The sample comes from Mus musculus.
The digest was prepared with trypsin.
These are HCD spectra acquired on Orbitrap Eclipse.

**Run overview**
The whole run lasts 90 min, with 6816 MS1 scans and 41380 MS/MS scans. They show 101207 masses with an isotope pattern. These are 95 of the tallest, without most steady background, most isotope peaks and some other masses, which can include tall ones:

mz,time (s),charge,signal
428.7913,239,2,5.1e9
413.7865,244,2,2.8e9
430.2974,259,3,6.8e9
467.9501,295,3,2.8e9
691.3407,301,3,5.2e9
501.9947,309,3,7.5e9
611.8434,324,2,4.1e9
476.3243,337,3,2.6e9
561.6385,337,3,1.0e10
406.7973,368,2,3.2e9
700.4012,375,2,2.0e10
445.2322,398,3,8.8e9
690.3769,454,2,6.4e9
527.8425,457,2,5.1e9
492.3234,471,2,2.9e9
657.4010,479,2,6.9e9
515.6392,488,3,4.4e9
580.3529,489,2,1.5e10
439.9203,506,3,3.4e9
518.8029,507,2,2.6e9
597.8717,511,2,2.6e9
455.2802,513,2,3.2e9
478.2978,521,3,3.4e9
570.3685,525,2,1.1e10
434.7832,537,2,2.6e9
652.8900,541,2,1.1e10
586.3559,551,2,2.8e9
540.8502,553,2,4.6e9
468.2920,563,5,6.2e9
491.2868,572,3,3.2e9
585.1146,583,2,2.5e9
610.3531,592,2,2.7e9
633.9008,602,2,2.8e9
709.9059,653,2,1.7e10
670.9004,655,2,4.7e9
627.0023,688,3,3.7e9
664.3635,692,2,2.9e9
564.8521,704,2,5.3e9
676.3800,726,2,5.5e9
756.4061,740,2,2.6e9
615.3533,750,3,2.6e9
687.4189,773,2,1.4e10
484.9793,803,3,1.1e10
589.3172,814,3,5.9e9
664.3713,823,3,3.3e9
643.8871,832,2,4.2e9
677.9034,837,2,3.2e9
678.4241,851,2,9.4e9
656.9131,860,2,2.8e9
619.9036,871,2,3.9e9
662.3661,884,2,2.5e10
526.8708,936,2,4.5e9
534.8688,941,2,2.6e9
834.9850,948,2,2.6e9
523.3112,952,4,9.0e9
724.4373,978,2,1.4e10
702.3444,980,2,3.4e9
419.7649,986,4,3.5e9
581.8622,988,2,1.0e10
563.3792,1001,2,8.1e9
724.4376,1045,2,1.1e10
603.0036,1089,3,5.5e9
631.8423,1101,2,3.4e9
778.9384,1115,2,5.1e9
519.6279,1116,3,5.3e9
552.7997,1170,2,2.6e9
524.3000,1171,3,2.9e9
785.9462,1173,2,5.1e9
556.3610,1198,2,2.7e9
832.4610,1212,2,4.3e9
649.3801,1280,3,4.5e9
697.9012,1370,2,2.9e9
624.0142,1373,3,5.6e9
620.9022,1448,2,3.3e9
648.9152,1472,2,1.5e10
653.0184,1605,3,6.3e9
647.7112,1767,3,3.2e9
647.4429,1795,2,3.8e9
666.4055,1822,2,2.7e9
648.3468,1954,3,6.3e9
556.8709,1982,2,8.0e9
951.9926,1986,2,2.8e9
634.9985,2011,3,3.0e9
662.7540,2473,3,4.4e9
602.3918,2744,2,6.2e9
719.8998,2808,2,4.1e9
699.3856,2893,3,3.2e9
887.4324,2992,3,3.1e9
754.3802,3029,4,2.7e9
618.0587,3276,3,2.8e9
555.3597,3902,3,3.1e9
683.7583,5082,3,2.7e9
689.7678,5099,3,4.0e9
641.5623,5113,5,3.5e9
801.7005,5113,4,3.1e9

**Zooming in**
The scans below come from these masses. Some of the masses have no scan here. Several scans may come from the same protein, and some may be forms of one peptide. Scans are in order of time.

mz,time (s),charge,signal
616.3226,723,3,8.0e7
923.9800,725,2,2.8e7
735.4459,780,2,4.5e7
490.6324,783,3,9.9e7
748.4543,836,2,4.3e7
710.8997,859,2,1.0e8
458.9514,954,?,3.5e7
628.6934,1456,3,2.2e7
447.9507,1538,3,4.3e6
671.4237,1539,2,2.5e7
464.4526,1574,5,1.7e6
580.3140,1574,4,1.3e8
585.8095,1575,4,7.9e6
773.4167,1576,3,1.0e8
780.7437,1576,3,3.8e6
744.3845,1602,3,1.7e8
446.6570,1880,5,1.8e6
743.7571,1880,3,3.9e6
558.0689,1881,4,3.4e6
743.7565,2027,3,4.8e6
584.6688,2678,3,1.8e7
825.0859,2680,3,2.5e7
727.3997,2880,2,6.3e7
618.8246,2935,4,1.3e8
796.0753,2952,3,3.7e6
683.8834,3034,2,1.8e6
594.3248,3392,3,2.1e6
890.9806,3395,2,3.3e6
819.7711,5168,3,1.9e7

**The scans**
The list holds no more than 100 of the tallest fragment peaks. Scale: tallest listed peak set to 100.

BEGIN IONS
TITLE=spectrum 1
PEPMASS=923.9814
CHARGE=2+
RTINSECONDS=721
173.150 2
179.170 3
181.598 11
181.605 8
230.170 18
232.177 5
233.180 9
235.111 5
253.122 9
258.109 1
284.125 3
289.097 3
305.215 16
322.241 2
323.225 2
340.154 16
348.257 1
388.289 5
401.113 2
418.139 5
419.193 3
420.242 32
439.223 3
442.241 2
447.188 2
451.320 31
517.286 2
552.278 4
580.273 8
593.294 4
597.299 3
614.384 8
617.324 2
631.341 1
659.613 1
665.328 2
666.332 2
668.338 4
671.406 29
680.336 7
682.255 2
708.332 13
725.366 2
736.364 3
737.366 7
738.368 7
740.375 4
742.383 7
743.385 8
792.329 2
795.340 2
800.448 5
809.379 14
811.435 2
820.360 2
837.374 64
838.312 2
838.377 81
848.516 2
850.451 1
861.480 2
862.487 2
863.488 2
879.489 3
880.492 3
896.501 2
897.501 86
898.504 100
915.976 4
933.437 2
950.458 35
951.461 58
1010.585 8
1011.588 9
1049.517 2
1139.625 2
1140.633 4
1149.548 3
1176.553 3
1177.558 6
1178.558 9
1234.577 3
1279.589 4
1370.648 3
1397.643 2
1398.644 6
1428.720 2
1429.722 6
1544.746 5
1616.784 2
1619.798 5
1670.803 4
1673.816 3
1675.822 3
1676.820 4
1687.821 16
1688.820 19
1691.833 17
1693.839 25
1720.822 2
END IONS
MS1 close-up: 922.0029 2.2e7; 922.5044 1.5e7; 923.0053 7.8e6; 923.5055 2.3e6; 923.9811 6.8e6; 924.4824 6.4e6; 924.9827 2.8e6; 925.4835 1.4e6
Hits:
#1 [TMTpro]-DC[Carbamidomethyl]QEIPEGYK[TMTpro] (high)
From: Filamin-B (Flnb, Q80X90)
Assigned peaks:
284.125 internal PEG
305.215 tag ion
418.139 internal C[Carbamidomethyl]QE
420.242 b1
447.188 internal PEGY
451.320 y1
552.278 a2
580.273 b2
614.384 y2
671.406 y3
680.336 a3
708.332 b3
800.448 y4
809.379 a4
837.374 b4
879.489 y5-H2O
897.501 y5
933.437 b5-NH3
950.458 b5
1010.585 y6
1011.588 y6 M+1
1139.625 y7
1176.553 b7

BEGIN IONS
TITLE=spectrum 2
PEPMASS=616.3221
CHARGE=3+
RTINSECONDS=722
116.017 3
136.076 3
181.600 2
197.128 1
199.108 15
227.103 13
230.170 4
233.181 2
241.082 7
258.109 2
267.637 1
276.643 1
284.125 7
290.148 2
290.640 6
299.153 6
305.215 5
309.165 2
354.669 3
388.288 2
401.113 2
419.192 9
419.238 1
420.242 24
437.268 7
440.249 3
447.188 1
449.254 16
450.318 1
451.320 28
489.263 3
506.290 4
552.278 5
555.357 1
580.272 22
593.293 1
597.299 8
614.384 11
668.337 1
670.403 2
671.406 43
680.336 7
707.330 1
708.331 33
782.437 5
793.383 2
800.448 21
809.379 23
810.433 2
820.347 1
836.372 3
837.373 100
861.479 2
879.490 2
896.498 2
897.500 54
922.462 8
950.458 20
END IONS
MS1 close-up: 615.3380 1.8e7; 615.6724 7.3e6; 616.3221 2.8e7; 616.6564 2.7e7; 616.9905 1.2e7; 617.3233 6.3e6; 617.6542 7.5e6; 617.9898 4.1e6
Same neutral mass as scan 1, in a different charge state and at about the same time. Shared peaks include that scan's b3, b4, b5, y1, y2, y3, y4 and y5.
Hits:
#1 [TMTpro]-DC[Carbamidomethyl]QEIPEGYK[TMTpro] (high)
From: Filamin-B (Flnb, Q80X90)
Assigned peaks:
136.076 imm Y
199.108 internal PE-CO
227.103 internal PE
258.109 internal QE
284.125 internal PEG
305.215 tag ion
420.242 b1
440.249 y5-H2O 2+
447.188 internal PEGY
449.254 y5 2+
451.320 y1
552.278 a2
580.272 b2
614.384 y2
671.406 y3
680.336 a3
708.331 b3
782.437 y4-H2O
800.448 y4
809.379 a4
820.347 b4-NH3
837.373 b4
879.490 y5-H2O
897.500 y5
922.462 a5
950.458 b5

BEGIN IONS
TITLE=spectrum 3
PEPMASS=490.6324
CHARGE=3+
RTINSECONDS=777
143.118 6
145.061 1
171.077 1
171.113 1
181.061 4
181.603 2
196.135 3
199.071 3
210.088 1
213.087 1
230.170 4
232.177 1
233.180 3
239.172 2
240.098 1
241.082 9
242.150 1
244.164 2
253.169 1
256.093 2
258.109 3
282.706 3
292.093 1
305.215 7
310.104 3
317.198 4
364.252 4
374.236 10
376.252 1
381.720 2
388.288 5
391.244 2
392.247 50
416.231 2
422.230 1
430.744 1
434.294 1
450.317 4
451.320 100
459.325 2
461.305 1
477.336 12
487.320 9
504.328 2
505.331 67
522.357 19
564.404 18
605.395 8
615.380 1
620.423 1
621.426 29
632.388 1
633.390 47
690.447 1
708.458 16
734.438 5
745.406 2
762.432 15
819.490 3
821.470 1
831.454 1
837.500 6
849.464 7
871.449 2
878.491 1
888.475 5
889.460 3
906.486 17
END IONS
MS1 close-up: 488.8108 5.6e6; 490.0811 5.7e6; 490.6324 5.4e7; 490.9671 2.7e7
Hits:
#1 [TMTpro]-SLQESGLK[TMTpro] (high)
From: Filamin-B (Flnb, Q80X90) (or a close relative)
Assigned peaks:
143.118 internal GL-CO
145.061 internal SG
171.113 internal GL
240.098 internal QE-H2O
242.150 internal LQ
258.109 internal QE
282.706 y2 2+
305.215 tag ion
364.252 a1
392.247 b1
434.294 y1-NH3
451.320 y1
477.336 a2
487.320 b2-H2O
505.331 b2
564.404 y2
605.395 a3
615.380 b3-H2O
621.426 y3
633.390 b3
690.447 y4-H2O
708.458 y4
734.438 a4
745.406 b4-NH3
762.432 b4
819.490 y5-H2O
821.470 a5
831.454 b5-H2O
837.500 y5
849.464 b5
878.491 a6
888.475 b6-H2O
889.460 b6-NH3
906.486 b6

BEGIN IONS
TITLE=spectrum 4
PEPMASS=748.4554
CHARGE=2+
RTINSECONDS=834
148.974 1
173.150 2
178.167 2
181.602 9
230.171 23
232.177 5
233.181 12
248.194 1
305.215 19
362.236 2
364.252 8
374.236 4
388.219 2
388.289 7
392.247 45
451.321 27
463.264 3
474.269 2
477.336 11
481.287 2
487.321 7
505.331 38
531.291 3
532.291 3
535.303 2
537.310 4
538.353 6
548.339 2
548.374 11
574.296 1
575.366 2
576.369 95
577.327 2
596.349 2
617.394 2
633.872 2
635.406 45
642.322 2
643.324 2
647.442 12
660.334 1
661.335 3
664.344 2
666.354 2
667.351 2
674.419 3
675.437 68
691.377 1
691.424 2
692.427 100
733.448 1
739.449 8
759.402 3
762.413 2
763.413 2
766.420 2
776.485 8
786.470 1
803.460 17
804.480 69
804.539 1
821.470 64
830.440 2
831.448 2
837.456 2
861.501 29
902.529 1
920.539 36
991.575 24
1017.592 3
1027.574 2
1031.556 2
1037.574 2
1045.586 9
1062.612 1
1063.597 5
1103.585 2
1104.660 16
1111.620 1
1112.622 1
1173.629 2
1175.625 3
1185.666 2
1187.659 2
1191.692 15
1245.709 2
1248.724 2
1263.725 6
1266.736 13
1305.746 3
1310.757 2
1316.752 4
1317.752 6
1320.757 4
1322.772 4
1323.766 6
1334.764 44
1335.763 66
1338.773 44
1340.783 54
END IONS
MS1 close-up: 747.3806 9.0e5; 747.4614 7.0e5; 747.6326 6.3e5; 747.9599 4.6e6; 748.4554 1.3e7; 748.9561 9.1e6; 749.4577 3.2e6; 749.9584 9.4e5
Hits:
#1 [TMTpro]-SIAVEGPSK[TMTpro] (low)
#2 [TMTpro]-SLAVEGPSK[TMTpro] (low)
Mass alone cannot separate the I and L versions.
From: Filamin-B (Flnb, Q80X90) (or a close relative)
Assigned peaks, taking the likeliest candidate:
305.215 tag ion
364.252 a1
392.247 b1
451.321 y1
477.336 a2
487.321 b2-H2O
505.331 b2
538.353 y2
548.374 a3
576.369 b3
617.394 y3-H2O
635.406 y3
647.442 a4
674.419 y4-H2O
675.437 b4
692.427 y4
739.449 parent-H2O 2+
776.485 a5
786.470 b5-H2O
803.460 y5-H2O
804.480 b5
821.470 y5
861.501 b6
902.529 y6-H2O
920.539 y6
991.575 y7
1017.592 a8
1027.574 b8-H2O
1045.586 b8
1104.660 y8

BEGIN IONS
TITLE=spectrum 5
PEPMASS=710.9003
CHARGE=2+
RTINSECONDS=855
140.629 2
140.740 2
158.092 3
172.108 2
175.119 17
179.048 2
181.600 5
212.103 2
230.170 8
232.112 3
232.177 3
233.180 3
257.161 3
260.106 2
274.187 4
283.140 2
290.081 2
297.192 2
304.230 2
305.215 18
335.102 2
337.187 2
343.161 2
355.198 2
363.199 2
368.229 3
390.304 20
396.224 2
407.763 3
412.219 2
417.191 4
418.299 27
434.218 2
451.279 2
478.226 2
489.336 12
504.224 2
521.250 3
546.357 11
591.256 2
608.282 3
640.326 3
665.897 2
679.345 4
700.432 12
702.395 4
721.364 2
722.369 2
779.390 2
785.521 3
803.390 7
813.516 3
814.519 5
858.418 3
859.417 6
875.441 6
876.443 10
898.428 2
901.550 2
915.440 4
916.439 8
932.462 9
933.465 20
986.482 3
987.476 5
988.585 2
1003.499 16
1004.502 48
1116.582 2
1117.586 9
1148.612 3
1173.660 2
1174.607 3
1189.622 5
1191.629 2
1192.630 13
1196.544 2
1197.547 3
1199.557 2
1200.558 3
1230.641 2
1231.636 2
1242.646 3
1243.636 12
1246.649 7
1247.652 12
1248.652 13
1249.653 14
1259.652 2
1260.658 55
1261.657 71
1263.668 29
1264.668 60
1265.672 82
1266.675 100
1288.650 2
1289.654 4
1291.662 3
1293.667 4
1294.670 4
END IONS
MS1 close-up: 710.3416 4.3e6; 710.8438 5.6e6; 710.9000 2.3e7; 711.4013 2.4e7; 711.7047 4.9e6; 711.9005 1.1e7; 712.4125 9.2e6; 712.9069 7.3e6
Hits:
#1 [TMTpro]-IAGPGLSSC[Carbamidomethyl]VR (high)
From: Filamin-B (Flnb, Q80X90)
Assigned peaks:
158.092 y1-NH3
175.119 y1
257.161 y2-NH3
274.187 y2
305.215 tag ion
390.304 a1
417.191 y3-NH3
418.299 b1
434.218 y3
489.336 b2
504.224 y4-NH3
521.250 y4
546.357 b3
591.256 y5-NH3
608.282 y5
700.432 b5
721.364 y6
785.521 a6
813.516 b6
858.418 y8-NH3
875.441 y8
915.440 y9-NH3
932.462 y9
1003.499 y10

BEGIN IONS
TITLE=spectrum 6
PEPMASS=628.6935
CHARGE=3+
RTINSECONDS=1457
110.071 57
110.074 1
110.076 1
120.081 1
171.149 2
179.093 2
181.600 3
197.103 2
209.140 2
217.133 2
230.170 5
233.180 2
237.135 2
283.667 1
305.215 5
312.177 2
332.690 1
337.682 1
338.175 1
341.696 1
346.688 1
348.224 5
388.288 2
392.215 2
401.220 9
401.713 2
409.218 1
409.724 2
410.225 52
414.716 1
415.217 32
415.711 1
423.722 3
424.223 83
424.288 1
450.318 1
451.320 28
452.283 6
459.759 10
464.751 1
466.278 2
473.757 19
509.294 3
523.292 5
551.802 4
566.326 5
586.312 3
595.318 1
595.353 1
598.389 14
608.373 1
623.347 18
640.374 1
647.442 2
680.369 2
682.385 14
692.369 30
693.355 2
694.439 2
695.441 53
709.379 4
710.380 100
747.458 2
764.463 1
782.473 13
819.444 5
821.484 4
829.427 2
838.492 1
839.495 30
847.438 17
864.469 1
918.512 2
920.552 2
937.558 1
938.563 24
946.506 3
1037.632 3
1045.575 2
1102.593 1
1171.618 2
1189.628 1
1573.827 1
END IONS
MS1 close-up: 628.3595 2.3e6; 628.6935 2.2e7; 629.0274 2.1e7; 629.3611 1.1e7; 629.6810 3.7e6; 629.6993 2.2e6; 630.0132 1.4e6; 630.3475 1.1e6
Hits:
#1 [TMTpro]-FNGSHVVGSPFK[TMTpro] (high)
From: Filamin-B (Flnb, Q80X90)
Assigned peaks:
110.071 imm H
120.081 imm F
209.140 internal HV-CO
237.135 internal HV
305.215 tag ion
348.224 y3 2+
415.217 b5-H2O 2+
415.711 b5-NH3 2+
424.223 b5 2+
424.288 a1
451.320 y1
452.283 b1
464.751 b6-H2O 2+
473.757 b6 2+
523.292 b7 2+
551.802 b8 2+
566.326 b2
586.312 b9-H2O 2+
595.318 b9 2+
595.353 a3
598.389 y2
623.347 b3
682.385 a4
692.369 b4-H2O
693.355 b4-NH3
695.441 y3
710.380 b4
764.463 y4-H2O
782.473 y4
819.444 a5
821.484 y5-H2O
829.427 b5-H2O
839.495 y5
847.438 b5
918.512 a6
920.552 y6-H2O
938.563 y6
946.506 b6
1037.632 y7
1045.575 b7
1102.593 b8
1171.618 b9-H2O
1189.628 b9

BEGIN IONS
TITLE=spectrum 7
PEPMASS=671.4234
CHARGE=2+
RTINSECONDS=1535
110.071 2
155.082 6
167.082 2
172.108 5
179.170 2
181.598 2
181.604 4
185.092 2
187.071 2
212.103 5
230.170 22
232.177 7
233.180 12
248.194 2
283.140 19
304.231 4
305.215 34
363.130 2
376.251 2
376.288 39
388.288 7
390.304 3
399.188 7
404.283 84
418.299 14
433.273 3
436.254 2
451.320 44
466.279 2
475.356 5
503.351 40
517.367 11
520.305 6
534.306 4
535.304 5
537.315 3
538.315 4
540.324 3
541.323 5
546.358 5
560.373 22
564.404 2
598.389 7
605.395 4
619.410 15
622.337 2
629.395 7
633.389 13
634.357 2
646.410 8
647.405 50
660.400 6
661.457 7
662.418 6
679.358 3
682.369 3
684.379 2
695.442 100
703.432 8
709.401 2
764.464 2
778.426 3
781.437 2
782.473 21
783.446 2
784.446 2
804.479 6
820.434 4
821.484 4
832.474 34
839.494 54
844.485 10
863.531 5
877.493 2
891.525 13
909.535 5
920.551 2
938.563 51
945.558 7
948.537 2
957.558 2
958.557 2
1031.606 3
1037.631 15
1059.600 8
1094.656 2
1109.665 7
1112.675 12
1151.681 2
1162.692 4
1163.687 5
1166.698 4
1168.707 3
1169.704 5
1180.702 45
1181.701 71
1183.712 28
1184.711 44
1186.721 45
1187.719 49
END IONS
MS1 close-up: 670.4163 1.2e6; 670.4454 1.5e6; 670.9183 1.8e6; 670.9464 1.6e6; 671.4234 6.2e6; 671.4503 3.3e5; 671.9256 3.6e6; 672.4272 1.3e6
Against scan 6, the neutral mass is about 542.23 Da lighter. Recurring here: scan 6's y1, y2, y3, y4, y5 and y6. Shifted by that mass: scan 6's b6 to 404.283 (b1 here), b7 to 503.351 (b2 here), b8 to 560.373 (b3 here), b9 to 647.405 (b4 here).
Hits:
#1 [TMTpro]-VVGSPFK[TMTpro] (high)
From: Filamin-B (Flnb, Q80X90)
Assigned peaks:
167.082 internal SP-H2O
185.092 internal SP
305.215 tag ion
376.288 a1
404.283 b1
451.320 y1
475.356 a2
503.351 b2
560.373 b3
598.389 y2
619.410 a4
629.395 b4-H2O
647.405 b4
662.418 parent-H2O 2+
695.442 y3
764.464 y4-H2O
782.473 y4
821.484 y5-H2O
839.494 y5
863.531 a6
891.525 b6
920.551 y6-H2O
938.563 y6

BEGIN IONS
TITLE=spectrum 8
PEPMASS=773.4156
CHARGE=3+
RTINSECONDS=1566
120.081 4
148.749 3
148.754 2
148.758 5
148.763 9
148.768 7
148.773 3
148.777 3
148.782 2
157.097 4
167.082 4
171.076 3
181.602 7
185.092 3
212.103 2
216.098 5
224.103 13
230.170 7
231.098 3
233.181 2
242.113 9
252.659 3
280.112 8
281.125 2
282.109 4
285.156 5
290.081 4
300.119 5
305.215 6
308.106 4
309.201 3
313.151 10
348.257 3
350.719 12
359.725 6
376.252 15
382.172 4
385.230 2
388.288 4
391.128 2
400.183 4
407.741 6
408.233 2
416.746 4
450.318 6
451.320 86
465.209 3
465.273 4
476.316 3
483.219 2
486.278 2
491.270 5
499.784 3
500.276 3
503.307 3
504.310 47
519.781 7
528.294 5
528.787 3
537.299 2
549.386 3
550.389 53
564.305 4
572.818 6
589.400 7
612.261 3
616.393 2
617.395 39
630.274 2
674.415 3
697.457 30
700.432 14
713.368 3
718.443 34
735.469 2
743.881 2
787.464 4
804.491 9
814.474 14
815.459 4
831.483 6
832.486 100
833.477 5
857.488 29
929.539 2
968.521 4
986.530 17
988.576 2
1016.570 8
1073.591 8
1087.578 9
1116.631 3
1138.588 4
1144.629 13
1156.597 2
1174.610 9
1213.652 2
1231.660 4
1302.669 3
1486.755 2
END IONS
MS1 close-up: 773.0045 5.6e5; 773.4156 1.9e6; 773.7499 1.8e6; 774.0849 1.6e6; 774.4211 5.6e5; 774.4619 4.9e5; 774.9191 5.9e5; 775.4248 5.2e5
Hits:
#1 [TMTpro]-AQITNPSGASTEC[Carbamidomethyl]FVK[TMTpro] (high)
From: Filamin-B (Flnb, Q80X90)
Assigned peaks:
120.081 imm F
157.097 internal PS-CO
167.082 internal PS-H2O
185.092 internal PS
212.103 internal NP
216.098 internal TN
224.103 internal PSG-H2O
231.098 internal TE
242.113 internal PSG
280.112 internal C[Carbamidomethyl]F-CO
290.081 internal EC[Carbamidomethyl]
305.215 tag ion
308.106 internal C[Carbamidomethyl]F
313.151 internal TNP
348.257 a1
376.252 b1
391.128 internal TEC[Carbamidomethyl]
400.183 internal TNPS
451.320 y1
476.316 a2
504.310 b2
550.389 y2
589.400 a3
617.395 b3
697.457 y3
700.432 b4-H2O
718.443 b4
743.881 y11 2+
804.491 a5
814.474 b5-H2O
815.459 b5-NH3
832.486 b5
857.488 y4
929.539 b6
968.521 y5-H2O
986.530 y5
988.576 a7
1016.570 b7
1073.591 b8
1087.578 y6
1116.631 a9
1144.629 b9
1156.597 y7-H2O
1174.610 y7
1213.652 b10-H2O
1231.660 b10
1302.669 y9
1486.755 y11

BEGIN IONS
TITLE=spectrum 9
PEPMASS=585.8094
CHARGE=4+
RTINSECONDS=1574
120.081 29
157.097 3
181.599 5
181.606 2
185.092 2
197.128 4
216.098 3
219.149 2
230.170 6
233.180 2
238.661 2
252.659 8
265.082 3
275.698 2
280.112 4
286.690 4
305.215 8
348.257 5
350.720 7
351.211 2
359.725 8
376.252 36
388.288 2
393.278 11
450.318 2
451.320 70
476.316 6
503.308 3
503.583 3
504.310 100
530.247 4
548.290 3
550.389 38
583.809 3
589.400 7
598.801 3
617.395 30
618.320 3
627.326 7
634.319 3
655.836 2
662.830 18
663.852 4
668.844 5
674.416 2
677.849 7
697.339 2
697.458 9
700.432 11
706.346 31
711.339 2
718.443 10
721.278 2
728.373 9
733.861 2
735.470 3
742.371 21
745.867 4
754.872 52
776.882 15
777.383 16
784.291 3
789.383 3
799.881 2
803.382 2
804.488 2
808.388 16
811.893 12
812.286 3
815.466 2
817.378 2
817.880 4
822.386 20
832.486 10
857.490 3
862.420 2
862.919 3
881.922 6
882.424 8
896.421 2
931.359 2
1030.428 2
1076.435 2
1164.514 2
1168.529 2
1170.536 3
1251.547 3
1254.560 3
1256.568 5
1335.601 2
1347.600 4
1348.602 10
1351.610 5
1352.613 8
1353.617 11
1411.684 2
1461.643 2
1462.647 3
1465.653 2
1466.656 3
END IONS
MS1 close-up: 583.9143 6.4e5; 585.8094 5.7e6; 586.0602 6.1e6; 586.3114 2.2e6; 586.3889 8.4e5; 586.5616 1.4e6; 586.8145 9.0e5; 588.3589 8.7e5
Relative to scan 8, the neutral mass is about 21.98 Da heavier. Shared peaks include scan 8's b2, b3, b4, b5, y1, y2, y3 and y4. Shifted by that mass, divided by the ion's charge: that scan's y11 2+ to 754.872.
Hits:
#1 [TMTpro]-AQITNPSGASTEC[Carbamidomethyl]FVK[TMTpro], carrying a sodium ion in place of a proton (+21.982 Da) at an undetermined site (fairly high)
From: Filamin-B (Flnb, Q80X90)
Assigned peaks:
120.081 imm F
157.097 internal PS-CO
185.092 internal PS
216.098 internal TN
275.698 y2 2+
305.215 tag ion
348.257 a1
376.252 b1
451.320 y1
476.316 a2
504.310 b2
550.389 y2
589.400 a3
598.801 y7 2+
617.395 b3
634.319 y8 2+
662.830 y9 2+
697.339 y10-H2O 2+
697.458 y3
700.432 b4-H2O
706.346 y10 2+
718.443 b4
745.867 y11-H2O 2+
754.872 y11 2+
803.382 y12-NH3 2+
804.488 a5
811.893 y12 2+
815.466 b5-NH3
832.486 b5
857.490 y4
862.420 y13 2+
862.919 y13 2+ M+1
1411.684 y10

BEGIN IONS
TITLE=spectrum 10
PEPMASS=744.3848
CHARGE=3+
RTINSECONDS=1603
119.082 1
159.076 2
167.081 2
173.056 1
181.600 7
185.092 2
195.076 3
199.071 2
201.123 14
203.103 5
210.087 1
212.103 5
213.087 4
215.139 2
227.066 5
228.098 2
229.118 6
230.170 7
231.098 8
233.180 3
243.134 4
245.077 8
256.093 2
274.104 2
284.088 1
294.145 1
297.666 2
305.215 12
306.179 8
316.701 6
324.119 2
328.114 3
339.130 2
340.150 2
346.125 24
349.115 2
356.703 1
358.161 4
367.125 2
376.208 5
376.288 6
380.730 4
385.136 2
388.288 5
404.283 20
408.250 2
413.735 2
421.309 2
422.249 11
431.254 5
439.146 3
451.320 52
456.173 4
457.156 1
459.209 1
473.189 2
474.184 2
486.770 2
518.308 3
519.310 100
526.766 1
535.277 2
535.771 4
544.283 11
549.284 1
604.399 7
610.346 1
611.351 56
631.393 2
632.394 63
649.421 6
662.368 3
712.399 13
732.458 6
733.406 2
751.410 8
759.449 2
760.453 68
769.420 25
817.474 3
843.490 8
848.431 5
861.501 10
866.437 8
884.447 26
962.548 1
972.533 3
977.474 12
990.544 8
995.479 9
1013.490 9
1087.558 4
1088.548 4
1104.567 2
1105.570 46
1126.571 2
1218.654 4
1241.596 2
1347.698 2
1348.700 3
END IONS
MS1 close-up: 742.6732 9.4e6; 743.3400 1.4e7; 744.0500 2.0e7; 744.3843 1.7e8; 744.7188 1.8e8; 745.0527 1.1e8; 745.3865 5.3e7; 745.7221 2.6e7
Hits:
#1 [TMTpro]-VDIQTEDLEDGTC[Carbamidomethyl]K[TMTpro] (high)
From: Filamin-B (Flnb, Q80X90)
Assigned peaks:
159.076 internal GT
173.056 internal DG
201.123 internal DI-CO
203.103 internal TE-CO
213.087 internal TE-H2O
215.139 internal LE-CO
227.066 internal ED-H2O
229.118 internal DI
231.098 internal TE
243.134 internal LE
245.077 internal ED
256.093 internal DGT-H2O
274.104 internal DGT
297.666 y2-NH3 2+
305.215 tag ion
306.179 y2 2+
328.114 internal TED-H2O
340.150 internal EDL-H2O
346.125 internal TED
356.703 y3 2+
358.161 internal EDL
376.208 y4-H2O 2+
376.288 a1
404.283 b1
451.320 y1
459.209 internal TEDL
473.189 internal DLED
474.184 internal QTED
519.310 b2
604.399 a3
611.351 y2
632.394 b3
712.399 y3
732.458 a4
751.410 y4-H2O
760.453 b4
769.420 y4
843.490 b5-H2O
861.501 b5
866.437 y5-H2O
884.447 y5
962.548 a6
972.533 b6-H2O
990.544 b6
995.479 y6-H2O
1013.490 y6
1087.558 b7-H2O
1088.548 b7-NH3
1105.570 b7
1126.571 y7
1218.654 b8
1241.596 y8
1347.698 b9

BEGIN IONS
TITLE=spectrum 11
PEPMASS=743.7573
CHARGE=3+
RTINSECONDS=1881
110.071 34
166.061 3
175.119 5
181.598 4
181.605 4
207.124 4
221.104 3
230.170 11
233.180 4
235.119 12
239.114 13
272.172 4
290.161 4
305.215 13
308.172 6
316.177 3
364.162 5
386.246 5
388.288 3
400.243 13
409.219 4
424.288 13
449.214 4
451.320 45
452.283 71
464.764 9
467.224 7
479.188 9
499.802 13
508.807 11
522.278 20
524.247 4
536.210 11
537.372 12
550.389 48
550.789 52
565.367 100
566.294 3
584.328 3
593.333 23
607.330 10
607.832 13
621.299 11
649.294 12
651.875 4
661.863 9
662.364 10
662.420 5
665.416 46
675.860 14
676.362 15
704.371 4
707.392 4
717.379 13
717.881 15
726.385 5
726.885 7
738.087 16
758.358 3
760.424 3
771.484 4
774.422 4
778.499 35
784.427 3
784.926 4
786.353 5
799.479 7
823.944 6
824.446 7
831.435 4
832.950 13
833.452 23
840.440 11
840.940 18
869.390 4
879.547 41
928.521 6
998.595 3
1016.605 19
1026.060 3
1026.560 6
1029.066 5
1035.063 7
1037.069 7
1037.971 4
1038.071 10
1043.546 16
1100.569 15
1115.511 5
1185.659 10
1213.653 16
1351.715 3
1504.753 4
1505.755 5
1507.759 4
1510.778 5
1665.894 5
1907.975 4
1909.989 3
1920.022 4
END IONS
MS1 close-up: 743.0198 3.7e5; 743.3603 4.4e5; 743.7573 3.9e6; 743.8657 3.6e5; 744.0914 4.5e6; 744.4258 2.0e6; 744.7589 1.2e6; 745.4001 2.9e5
Hits:
#1 [TMTpro]-FIPHEN[Deamidated]GIHTIDVK[TMTpro] (high)
From: Filamin-B (Flnb, Q80X90)
Assigned peaks:
110.071 imm H
207.124 internal PH-CO
221.104 internal HT-H2O
235.119 internal PH
239.114 internal HT
305.215 tag ion
308.172 internal GIH
364.162 internal PHE
400.243 b4 2+
409.219 internal GIHT
424.288 a1
451.320 y1
452.283 b1
464.764 b5 2+
467.224 internal HTID
479.188 internal PHEN[Deamidated]
499.802 y6-H2O 2+
508.807 y6 2+
522.278 b6 2+
536.210 internal PHEN[Deamidated]G
537.372 a2
550.389 y2
550.789 b7 2+
565.367 b2
593.333 y13 3+
607.330 b8 2+
607.832 b8 2+ M+1
649.294 internal PHEN[Deamidated]GI
662.420 b3
665.416 y3
675.860 b9 2+
676.362 b9 2+ M+1
717.379 b10-H2O 2+
717.881 b10-H2O 2+ M+1
726.385 b10 2+
726.885 b10 2+ M+1
738.087 parent-NH3 3+
771.484 a4
778.499 y4
784.427 y11 2+
784.926 y11 2+ M+1
799.479 b4
823.944 y12-H2O 2+
824.446 y12-H2O 2+ M+1
831.435 b12-H2O 2+
832.950 y12 2+
833.452 y12 2+ M+1
840.440 b12 2+
840.940 b12 2+ M+1
879.547 y5
928.521 b5
998.595 y6-H2O
1016.605 y6
1043.546 b6
1100.569 b7
1185.659 a8
1213.653 b8

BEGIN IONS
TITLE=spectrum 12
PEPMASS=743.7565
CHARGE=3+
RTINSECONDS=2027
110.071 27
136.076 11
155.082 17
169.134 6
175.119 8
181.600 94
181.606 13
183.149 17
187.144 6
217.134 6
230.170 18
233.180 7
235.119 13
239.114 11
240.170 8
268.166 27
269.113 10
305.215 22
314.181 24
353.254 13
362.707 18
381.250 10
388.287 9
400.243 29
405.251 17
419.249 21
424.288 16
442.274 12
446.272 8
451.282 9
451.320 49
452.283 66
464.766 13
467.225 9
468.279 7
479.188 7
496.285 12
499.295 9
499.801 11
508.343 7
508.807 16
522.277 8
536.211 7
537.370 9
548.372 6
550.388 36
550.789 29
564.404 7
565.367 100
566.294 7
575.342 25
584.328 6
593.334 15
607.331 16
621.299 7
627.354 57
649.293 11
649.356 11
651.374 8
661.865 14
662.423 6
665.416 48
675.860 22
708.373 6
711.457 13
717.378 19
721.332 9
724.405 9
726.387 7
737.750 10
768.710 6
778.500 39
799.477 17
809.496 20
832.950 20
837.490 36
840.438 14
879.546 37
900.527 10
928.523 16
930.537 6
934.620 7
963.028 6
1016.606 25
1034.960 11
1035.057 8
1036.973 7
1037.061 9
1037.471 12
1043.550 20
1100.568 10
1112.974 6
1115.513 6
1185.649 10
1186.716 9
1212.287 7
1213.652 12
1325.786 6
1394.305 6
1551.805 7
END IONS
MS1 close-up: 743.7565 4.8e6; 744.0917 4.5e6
The same precursor as scan 11, but 2 min later. Shared peaks include scan 11's y2, y3, y4, y5, y6, y6 2+, y12 2+ and y13 3+.
Hits:
#1 [TMTpro]-FIPHEN[Deamidated]GIHTIDVK[TMTpro] (high)
From: Filamin-B (Flnb, Q80X90)
Assigned peaks:
110.071 imm H
235.119 internal PH
239.114 internal HT
305.215 tag ion
400.243 b4 2+
424.288 a1
451.320 y1
452.283 b1
464.766 b5 2+
467.225 internal HTID
479.188 internal PHEN[Deamidated]
499.801 y6-H2O 2+
508.807 y6 2+
522.277 b6 2+
536.211 internal PHEN[Deamidated]G
537.370 a2
550.388 y2
550.789 b7 2+
565.367 b2
593.334 y13 3+
607.331 b8 2+
649.293 internal PHEN[Deamidated]GI
651.374 y9 2+
662.423 b3
665.416 y3
675.860 b9 2+
717.378 b10-H2O 2+
726.387 b10 2+
737.750 parent-H2O 3+
778.500 y4
799.477 b4
832.950 y12 2+
840.438 b12 2+
879.546 y5
900.527 a5
928.523 b5
1016.606 y6
1043.550 b6
1100.568 b7
1186.716 y8
1213.652 b8

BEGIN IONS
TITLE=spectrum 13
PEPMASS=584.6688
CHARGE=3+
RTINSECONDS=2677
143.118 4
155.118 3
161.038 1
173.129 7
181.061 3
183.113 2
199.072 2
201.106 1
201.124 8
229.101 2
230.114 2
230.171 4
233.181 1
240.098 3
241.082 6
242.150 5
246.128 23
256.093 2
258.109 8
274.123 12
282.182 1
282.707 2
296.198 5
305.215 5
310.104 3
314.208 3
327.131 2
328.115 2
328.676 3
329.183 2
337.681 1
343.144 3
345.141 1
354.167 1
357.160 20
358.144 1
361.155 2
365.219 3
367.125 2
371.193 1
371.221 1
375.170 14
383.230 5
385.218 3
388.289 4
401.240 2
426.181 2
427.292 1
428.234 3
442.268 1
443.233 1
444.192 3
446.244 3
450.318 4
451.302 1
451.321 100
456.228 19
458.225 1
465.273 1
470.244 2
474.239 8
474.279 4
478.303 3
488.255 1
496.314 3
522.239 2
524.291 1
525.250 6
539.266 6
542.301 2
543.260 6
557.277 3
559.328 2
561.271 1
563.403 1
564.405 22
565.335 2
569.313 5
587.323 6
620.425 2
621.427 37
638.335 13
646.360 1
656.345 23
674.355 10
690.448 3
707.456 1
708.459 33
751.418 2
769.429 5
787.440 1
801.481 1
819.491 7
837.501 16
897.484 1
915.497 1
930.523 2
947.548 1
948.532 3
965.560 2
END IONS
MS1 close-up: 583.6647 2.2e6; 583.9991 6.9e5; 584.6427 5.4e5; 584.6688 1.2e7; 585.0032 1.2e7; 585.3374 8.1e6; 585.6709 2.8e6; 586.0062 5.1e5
Against scan 3, the neutral mass is about 282.11 Da heavier. Recurring here: that scan's y1, y2, y2 2+, y3, y4 and y5. Moved by the same mass: scan 3's b1 to 674.355 (b6 here), b2 to 787.440 (b7 here), b3 to 915.497 (b8 here).
Hits:
#1 C[Carbamidomethyl]LTVLSLQESGLK[TMTpro] (high)
From: Filamin-B (Flnb, Q80X90)
Assigned peaks:
173.129 internal TV-CO
183.113 internal TV-H2O
201.124 internal TV
230.114 internal QE-CO
240.098 internal QE-H2O
242.150 internal LQ
246.128 a2
258.109 internal QE
274.123 b2
282.707 y2 2+
296.198 internal LTV-H2O
305.215 tag ion
314.208 internal LTV
327.131 internal QES-H2O
329.183 internal SLQ
345.141 internal QES
357.160 b3-H2O
371.193 internal LQE
375.170 b3
401.240 internal TVLS
427.292 internal LTVL
442.268 internal LSLQ
446.244 a4
451.321 y1
456.228 b4-H2O
458.225 internal SLQE
474.239 b4
474.279 y6-H2O 2+
559.328 a5
564.405 y2
569.313 b5-H2O
587.323 b5
621.427 y3
646.360 a6
656.345 b6-H2O
674.355 b6
690.448 y4-H2O
708.459 y4
769.429 b7-H2O
787.440 b7
819.491 y5-H2O
837.501 y5
897.484 b8-H2O
915.497 b8
947.548 y6-H2O
948.532 y6-NH3
965.560 y6

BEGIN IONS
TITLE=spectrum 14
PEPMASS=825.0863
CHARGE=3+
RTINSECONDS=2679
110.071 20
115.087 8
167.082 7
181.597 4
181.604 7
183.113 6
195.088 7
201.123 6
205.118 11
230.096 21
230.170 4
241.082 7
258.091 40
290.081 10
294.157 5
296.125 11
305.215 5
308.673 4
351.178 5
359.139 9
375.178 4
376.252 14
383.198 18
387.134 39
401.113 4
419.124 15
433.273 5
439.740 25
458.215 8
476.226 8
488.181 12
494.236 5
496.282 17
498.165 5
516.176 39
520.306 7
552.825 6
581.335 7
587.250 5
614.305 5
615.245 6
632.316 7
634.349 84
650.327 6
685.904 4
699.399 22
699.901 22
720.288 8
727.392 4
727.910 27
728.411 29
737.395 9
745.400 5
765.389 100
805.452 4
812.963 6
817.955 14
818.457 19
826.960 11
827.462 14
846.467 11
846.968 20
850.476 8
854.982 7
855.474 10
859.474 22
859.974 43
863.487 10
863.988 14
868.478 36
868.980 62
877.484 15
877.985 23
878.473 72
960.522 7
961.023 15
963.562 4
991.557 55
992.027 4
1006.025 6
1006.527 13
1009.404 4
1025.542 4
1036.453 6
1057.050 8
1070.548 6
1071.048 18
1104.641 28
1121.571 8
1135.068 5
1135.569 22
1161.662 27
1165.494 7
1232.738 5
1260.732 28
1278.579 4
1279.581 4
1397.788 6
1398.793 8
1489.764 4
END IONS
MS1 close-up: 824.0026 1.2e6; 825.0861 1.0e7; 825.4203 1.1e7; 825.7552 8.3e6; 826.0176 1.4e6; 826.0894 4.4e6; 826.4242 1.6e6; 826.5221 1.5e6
Hits:
#1 [TMTpro]-AGSNMLLIGVHGPTTPC[Carbamidomethyl]EEVS (high)
From: Filamin-B (Flnb, Q80X90)
Assigned peaks:
110.071 imm H
195.088 internal HG
205.118 y2
230.096 internal PC[Carbamidomethyl]-CO
258.091 internal PC[Carbamidomethyl]
290.081 internal C[Carbamidomethyl]E
294.157 internal GVH
305.215 tag ion
351.178 internal GVHG
359.139 internal TPC[Carbamidomethyl]
376.252 b1
387.134 internal PC[Carbamidomethyl]E
401.113 internal C[Carbamidomethyl]EE-H2O
419.124 internal C[Carbamidomethyl]EE
433.273 b2
488.181 internal TPC[Carbamidomethyl]E
516.176 internal PC[Carbamidomethyl]EE
520.306 b3
615.245 internal PC[Carbamidomethyl]EEV
634.349 b4
699.399 b11 2+
699.901 b11 2+ M+1
720.288 y6
727.910 b12 2+
728.411 b12 2+ M+1
737.395 a5
765.389 b5
817.955 b14-H2O 2+
818.457 b14-H2O 2+ M+1
826.960 b14 2+
827.462 b14 2+ M+1
850.476 a6
868.478 b15-H2O 2+
868.980 b15-H2O 2+ M+1
877.484 b15 2+
877.985 b15 2+ M+1
878.473 b6
963.562 a7
991.557 b7
1006.025 b17 2+
1006.527 b17 2+ M+1
1070.548 b18 2+
1104.641 b8
1135.068 b19 2+
1161.662 b9
1232.738 a10
1260.732 b10
1397.788 b11
1398.793 b11 M+1

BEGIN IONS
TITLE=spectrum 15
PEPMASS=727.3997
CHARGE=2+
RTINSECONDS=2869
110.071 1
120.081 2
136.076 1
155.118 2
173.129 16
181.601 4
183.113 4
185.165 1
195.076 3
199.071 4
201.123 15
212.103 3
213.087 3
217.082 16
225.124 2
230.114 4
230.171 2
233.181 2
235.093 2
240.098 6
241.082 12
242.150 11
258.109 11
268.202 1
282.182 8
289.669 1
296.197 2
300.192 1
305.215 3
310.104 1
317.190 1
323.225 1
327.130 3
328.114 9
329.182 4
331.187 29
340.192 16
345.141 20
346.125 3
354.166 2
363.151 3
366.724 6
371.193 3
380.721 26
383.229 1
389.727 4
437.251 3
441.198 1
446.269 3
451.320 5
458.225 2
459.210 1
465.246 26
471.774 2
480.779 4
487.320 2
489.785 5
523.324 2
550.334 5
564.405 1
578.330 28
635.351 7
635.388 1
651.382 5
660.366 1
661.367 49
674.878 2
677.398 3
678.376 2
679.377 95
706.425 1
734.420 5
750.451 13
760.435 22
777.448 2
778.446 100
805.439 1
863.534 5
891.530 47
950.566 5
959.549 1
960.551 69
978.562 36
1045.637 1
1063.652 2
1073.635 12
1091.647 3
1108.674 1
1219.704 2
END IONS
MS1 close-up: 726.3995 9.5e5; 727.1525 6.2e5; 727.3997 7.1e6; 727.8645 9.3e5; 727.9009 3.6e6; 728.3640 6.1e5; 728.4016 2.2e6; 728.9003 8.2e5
Hits:
#1 [TMTpro]-C[Carbamidomethyl]LTVLSLQES (high)
From: Filamin-B (Flnb, Q80X90)
Assigned peaks:
173.129 internal TV-CO
183.113 internal TV-H2O
201.123 internal TV
217.082 y2-H2O
230.114 internal QE-CO
235.093 y2
240.098 internal QE-H2O
242.150 internal LQ
258.109 internal QE
282.182 internal VLS-H2O
300.192 internal VLS
305.215 tag ion
329.182 internal SLQ
345.141 y3-H2O
346.125 y3-NH3
363.151 y3
371.193 internal LQE
437.251 a1
458.225 y4-H2O
459.210 y4-NH3
465.246 b1
550.334 a2
578.330 b2
651.382 a3
661.367 b3-H2O
679.377 b3
750.451 a4
760.435 b4-H2O
778.446 b4
863.534 a5
891.530 b5
950.566 a6
960.551 b6-H2O
978.562 b6
1063.652 a7
1073.635 b7-H2O
1091.647 b7
1219.704 b8

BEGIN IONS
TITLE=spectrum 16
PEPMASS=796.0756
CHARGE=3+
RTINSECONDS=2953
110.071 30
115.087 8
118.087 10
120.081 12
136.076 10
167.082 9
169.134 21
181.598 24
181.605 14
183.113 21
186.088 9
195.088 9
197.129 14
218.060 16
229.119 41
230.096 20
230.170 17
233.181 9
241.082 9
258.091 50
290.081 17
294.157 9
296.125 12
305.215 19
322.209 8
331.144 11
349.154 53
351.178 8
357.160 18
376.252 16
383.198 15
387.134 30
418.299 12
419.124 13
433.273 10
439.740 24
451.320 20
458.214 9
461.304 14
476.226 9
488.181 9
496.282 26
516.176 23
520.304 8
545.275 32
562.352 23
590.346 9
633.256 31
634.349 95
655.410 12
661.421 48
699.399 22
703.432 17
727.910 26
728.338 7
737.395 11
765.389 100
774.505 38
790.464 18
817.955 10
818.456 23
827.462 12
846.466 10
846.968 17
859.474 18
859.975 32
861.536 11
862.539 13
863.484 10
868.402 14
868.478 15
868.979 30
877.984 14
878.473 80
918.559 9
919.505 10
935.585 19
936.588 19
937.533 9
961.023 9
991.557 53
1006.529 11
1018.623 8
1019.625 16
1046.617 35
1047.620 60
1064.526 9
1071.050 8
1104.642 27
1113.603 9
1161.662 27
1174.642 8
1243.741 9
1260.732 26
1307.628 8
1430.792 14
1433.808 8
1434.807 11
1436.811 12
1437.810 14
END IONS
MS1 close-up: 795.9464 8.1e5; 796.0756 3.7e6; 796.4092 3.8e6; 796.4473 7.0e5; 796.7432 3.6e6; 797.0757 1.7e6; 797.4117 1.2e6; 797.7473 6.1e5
Relative to scan 14, the neutral mass is about 87.03 Da lighter. The peaks in common include that scan's b5, b6, b7, b8, b9, b10, b11 2+ and b12 2+. Moved by the same mass: scan 14's y2 to 118.087 (y1 here), y6 to 633.256 (y5 here).
Hits:
#1 [TMTpro]-AGSNMLLIGVHGPTTPC[Carbamidomethyl]EEV (high)
From: Filamin-B (Flnb, Q80X90)
Assigned peaks:
110.071 imm H
118.087 y1
229.119 y2-H2O
294.157 internal GVH
305.215 tag ion
351.178 internal GVHG
376.252 b1
387.134 internal PC[Carbamidomethyl]E
419.124 internal C[Carbamidomethyl]EE
433.273 b2
488.181 internal TPC[Carbamidomethyl]E
516.176 internal PC[Carbamidomethyl]EE
520.304 b3
633.256 y5
634.349 b4
699.399 b11 2+
727.910 b12 2+
737.395 a5
765.389 b5
817.955 b14-H2O 2+
868.478 b15-H2O 2+
868.979 b15-H2O 2+ M+1
878.473 b6
991.557 b7
1104.642 b8
1161.662 b9
1260.732 b10
1436.811 b12-H2O
1437.810 b12-H2O M+1

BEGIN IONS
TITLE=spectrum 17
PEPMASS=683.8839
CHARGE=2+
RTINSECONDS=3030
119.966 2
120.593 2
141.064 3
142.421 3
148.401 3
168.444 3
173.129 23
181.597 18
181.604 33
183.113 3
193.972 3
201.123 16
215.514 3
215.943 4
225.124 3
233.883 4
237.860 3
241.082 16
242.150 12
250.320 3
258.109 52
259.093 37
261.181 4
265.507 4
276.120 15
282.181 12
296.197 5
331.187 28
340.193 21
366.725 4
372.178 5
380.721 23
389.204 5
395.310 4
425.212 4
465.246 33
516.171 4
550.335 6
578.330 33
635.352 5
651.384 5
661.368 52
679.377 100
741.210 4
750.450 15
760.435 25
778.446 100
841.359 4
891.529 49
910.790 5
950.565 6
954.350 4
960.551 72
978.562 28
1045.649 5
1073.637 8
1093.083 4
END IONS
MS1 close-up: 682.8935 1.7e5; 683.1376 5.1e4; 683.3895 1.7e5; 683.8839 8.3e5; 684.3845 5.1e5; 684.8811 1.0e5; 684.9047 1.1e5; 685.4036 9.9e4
Against scan 15, this peptide measures about 87.03 Da lighter. Recurring here: that scan's b1, b2, b3, b4, b5 and b6. Shifted by that mass: scan 15's y3 to 276.120 (y2 here).
Hits:
#1 [TMTpro]-C[Carbamidomethyl]LTVLSLQE (high)
From: Filamin-B (Flnb, Q80X90)
Assigned peaks:
173.129 internal TV-CO
183.113 internal TV-H2O
201.123 internal TV
242.150 internal LQ
258.109 y2-H2O
259.093 y2-NH3
276.120 y2
372.178 y3-NH3
389.204 y3
465.246 b1
550.335 a2
578.330 b2
651.384 a3
661.368 b3-H2O
679.377 b3
750.450 a4
760.435 b4-H2O
778.446 b4
891.529 b5
950.565 a6
960.551 b6-H2O
978.562 b6
1073.637 b7-H2O

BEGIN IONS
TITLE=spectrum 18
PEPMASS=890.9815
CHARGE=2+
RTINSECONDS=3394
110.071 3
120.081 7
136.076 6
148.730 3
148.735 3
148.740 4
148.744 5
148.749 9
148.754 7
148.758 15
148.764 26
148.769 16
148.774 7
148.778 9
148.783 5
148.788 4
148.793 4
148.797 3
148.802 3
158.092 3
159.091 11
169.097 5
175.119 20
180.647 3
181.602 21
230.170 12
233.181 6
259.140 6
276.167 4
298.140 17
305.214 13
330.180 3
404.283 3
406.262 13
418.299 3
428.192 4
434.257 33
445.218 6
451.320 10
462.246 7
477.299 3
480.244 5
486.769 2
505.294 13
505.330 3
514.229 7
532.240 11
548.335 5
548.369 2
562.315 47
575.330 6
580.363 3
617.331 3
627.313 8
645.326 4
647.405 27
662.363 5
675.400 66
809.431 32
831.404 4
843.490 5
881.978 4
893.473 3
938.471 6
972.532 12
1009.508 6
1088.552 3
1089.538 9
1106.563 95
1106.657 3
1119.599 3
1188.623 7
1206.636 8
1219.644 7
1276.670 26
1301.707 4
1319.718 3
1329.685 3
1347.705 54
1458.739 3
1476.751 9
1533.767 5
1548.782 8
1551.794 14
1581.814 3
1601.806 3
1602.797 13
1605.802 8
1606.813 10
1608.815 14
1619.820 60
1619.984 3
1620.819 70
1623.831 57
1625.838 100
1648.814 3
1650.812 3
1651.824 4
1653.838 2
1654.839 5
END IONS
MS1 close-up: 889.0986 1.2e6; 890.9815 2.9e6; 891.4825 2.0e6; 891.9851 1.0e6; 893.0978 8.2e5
Hits:
#1 [TMTpro]-EAGIPAEFSIWTR (high)
From: Filamin-B (Flnb, Q80X90)
Assigned peaks:
120.081 imm F
158.092 y1-NH3
159.091 imm W
169.097 internal PA
175.119 y1
259.140 y2-NH3
276.167 y2
298.140 internal PAE
305.214 tag ion
406.262 a1
434.257 b1
445.218 y3-NH3
462.246 y3
477.299 a2
505.294 b2
532.240 internal PAEFS
562.315 b3
575.330 y4
645.326 internal PAEFSI
647.405 a4
662.363 y5
675.400 b4
809.431 y6
843.490 b6
881.978 parent-H2O 2+
938.471 y7
972.532 b7
1009.508 y8
1088.552 y9-H2O
1089.538 y9-NH3
1106.563 y9
1119.599 b8
1188.623 b9-H2O
1206.636 b9
1219.644 y10
1276.670 y11
1301.707 b10-H2O
1319.718 b10
1329.685 y12-H2O
1347.705 y12

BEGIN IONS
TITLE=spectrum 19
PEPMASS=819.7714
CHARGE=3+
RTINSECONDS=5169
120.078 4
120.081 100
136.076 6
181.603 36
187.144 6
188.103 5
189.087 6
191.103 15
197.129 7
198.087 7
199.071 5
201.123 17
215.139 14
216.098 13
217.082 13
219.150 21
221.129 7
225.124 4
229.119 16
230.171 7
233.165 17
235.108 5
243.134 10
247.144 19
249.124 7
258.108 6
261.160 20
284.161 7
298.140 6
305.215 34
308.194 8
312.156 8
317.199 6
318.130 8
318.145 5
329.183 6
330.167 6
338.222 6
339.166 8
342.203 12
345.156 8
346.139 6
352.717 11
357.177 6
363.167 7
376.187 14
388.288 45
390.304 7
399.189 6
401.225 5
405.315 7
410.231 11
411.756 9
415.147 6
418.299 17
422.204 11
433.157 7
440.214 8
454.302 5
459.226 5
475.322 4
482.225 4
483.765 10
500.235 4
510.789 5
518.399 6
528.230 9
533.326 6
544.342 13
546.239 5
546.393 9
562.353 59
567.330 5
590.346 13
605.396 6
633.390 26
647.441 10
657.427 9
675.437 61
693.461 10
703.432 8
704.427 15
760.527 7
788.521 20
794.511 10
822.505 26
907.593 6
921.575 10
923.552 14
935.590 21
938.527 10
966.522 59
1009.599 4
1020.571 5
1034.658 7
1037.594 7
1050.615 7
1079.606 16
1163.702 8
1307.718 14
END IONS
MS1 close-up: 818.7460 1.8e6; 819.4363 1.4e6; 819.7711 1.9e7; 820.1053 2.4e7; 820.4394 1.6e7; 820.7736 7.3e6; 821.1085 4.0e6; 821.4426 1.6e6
Hits:
#1 [TMTpro]-LGSAADFLLDISETDLSTLTA (fairly high)
From: Filamin-B (Flnb, Q80X90)
Assigned peaks:
120.081 imm F
191.103 y2
198.087 internal GSA-H2O
216.098 internal GSA
258.108 internal AAD
305.215 tag ion
312.156 internal ISE-H2O
318.130 internal SET
330.167 internal ISE
342.203 internal LLD
376.187 internal DFL
390.304 a1
418.299 b1
433.157 internal SETD
475.322 b2
544.342 b3-H2O
562.353 b3
605.396 a4
633.390 b4
704.427 b5
938.527 a7
966.522 b7
1079.606 b8
1307.718 b10

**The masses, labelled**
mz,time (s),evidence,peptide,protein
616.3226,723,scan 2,[TMTpro]-DC[Carbamidomethyl]QEIPEGYK[TMTpro],Flnb
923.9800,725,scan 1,[TMTpro]-DC[Carbamidomethyl]QEIPEGYK[TMTpro],Flnb
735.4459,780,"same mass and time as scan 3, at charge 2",[TMTpro]-SLQESGLK[TMTpro],Flnb (or a close relative)
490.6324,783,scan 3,[TMTpro]-SLQESGLK[TMTpro],Flnb (or a close relative)
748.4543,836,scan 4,[TMTpro]-SIAVEGPSK[TMTpro] (I or L uncertain),Flnb (or a close relative)
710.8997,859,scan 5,[TMTpro]-IAGPGLSSC[Carbamidomethyl]VR,Flnb
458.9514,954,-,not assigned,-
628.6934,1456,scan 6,[TMTpro]-FNGSHVVGSPFK[TMTpro],Flnb
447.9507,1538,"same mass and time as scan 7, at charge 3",[TMTpro]-VVGSPFK[TMTpro],Flnb
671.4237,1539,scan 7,[TMTpro]-VVGSPFK[TMTpro],Flnb
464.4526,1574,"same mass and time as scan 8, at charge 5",[TMTpro]-AQITNPSGASTEC[Carbamidomethyl]FVK[TMTpro],Flnb
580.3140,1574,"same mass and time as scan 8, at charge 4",[TMTpro]-AQITNPSGASTEC[Carbamidomethyl]FVK[TMTpro],Flnb
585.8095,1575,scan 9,[TMTpro]-AQITNPSGASTEC[Carbamidomethyl]FVK[TMTpro] + a sodium ion in place of a proton (+21.982 Da) (site open),Flnb
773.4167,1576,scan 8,[TMTpro]-AQITNPSGASTEC[Carbamidomethyl]FVK[TMTpro],Flnb
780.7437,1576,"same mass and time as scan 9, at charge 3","[TMTpro]-AQITNPSGASTEC[Carbamidomethyl]FVK[TMTpro], carrying a sodium ion in place of a proton (+21.982 Da) at an undetermined site",Flnb
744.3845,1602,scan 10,[TMTpro]-VDIQTEDLEDGTC[Carbamidomethyl]K[TMTpro],Flnb
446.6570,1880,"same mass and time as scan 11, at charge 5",[TMTpro]-FIPHEN[Deamidated]GIHTIDVK[TMTpro],Flnb
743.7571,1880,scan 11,[TMTpro]-FIPHEN[Deamidated]GIHTIDVK[TMTpro],Flnb
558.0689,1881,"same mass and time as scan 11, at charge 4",[TMTpro]-FIPHEN[Deamidated]GIHTIDVK[TMTpro],Flnb
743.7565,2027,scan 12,[TMTpro]-FIPHEN[Deamidated]GIHTIDVK[TMTpro],Flnb
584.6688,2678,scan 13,C[Carbamidomethyl]LTVLSLQESGLK[TMTpro],Flnb
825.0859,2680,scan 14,[TMTpro]-AGSNMLLIGVHGPTTPC[Carbamidomethyl]EEVS,Flnb
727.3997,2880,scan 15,[TMTpro]-C[Carbamidomethyl]LTVLSLQES,Flnb
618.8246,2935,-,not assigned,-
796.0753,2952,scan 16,[TMTpro]-AGSNMLLIGVHGPTTPC[Carbamidomethyl]EEV,Flnb
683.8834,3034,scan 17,[TMTpro]-C[Carbamidomethyl]LTVLSLQE,Flnb
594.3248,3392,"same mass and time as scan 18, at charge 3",[TMTpro]-EAGIPAEFSIWTR,Flnb
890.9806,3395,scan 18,[TMTpro]-EAGIPAEFSIWTR,Flnb
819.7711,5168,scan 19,[TMTpro]-LGSAADFLLDISETDLSTLTA,Flnb

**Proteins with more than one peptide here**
- Scans 1, 2, 3, 4, 5, 6, 7, 8, 9, 10, 11, 12, 13, 14, 15, 16, 17, 18 and 19: 16 peptides of Filamin-B (Flnb, Q80X90). These scans cover residues 1268-1283, 1426-1436, 1920-1940, 2036-2058, 2207-2219, 2289-2301, 2347-2372, 2430-2439 and 2540-2560 of its 2602 residues. 2 of the peptides could also come from a close relative.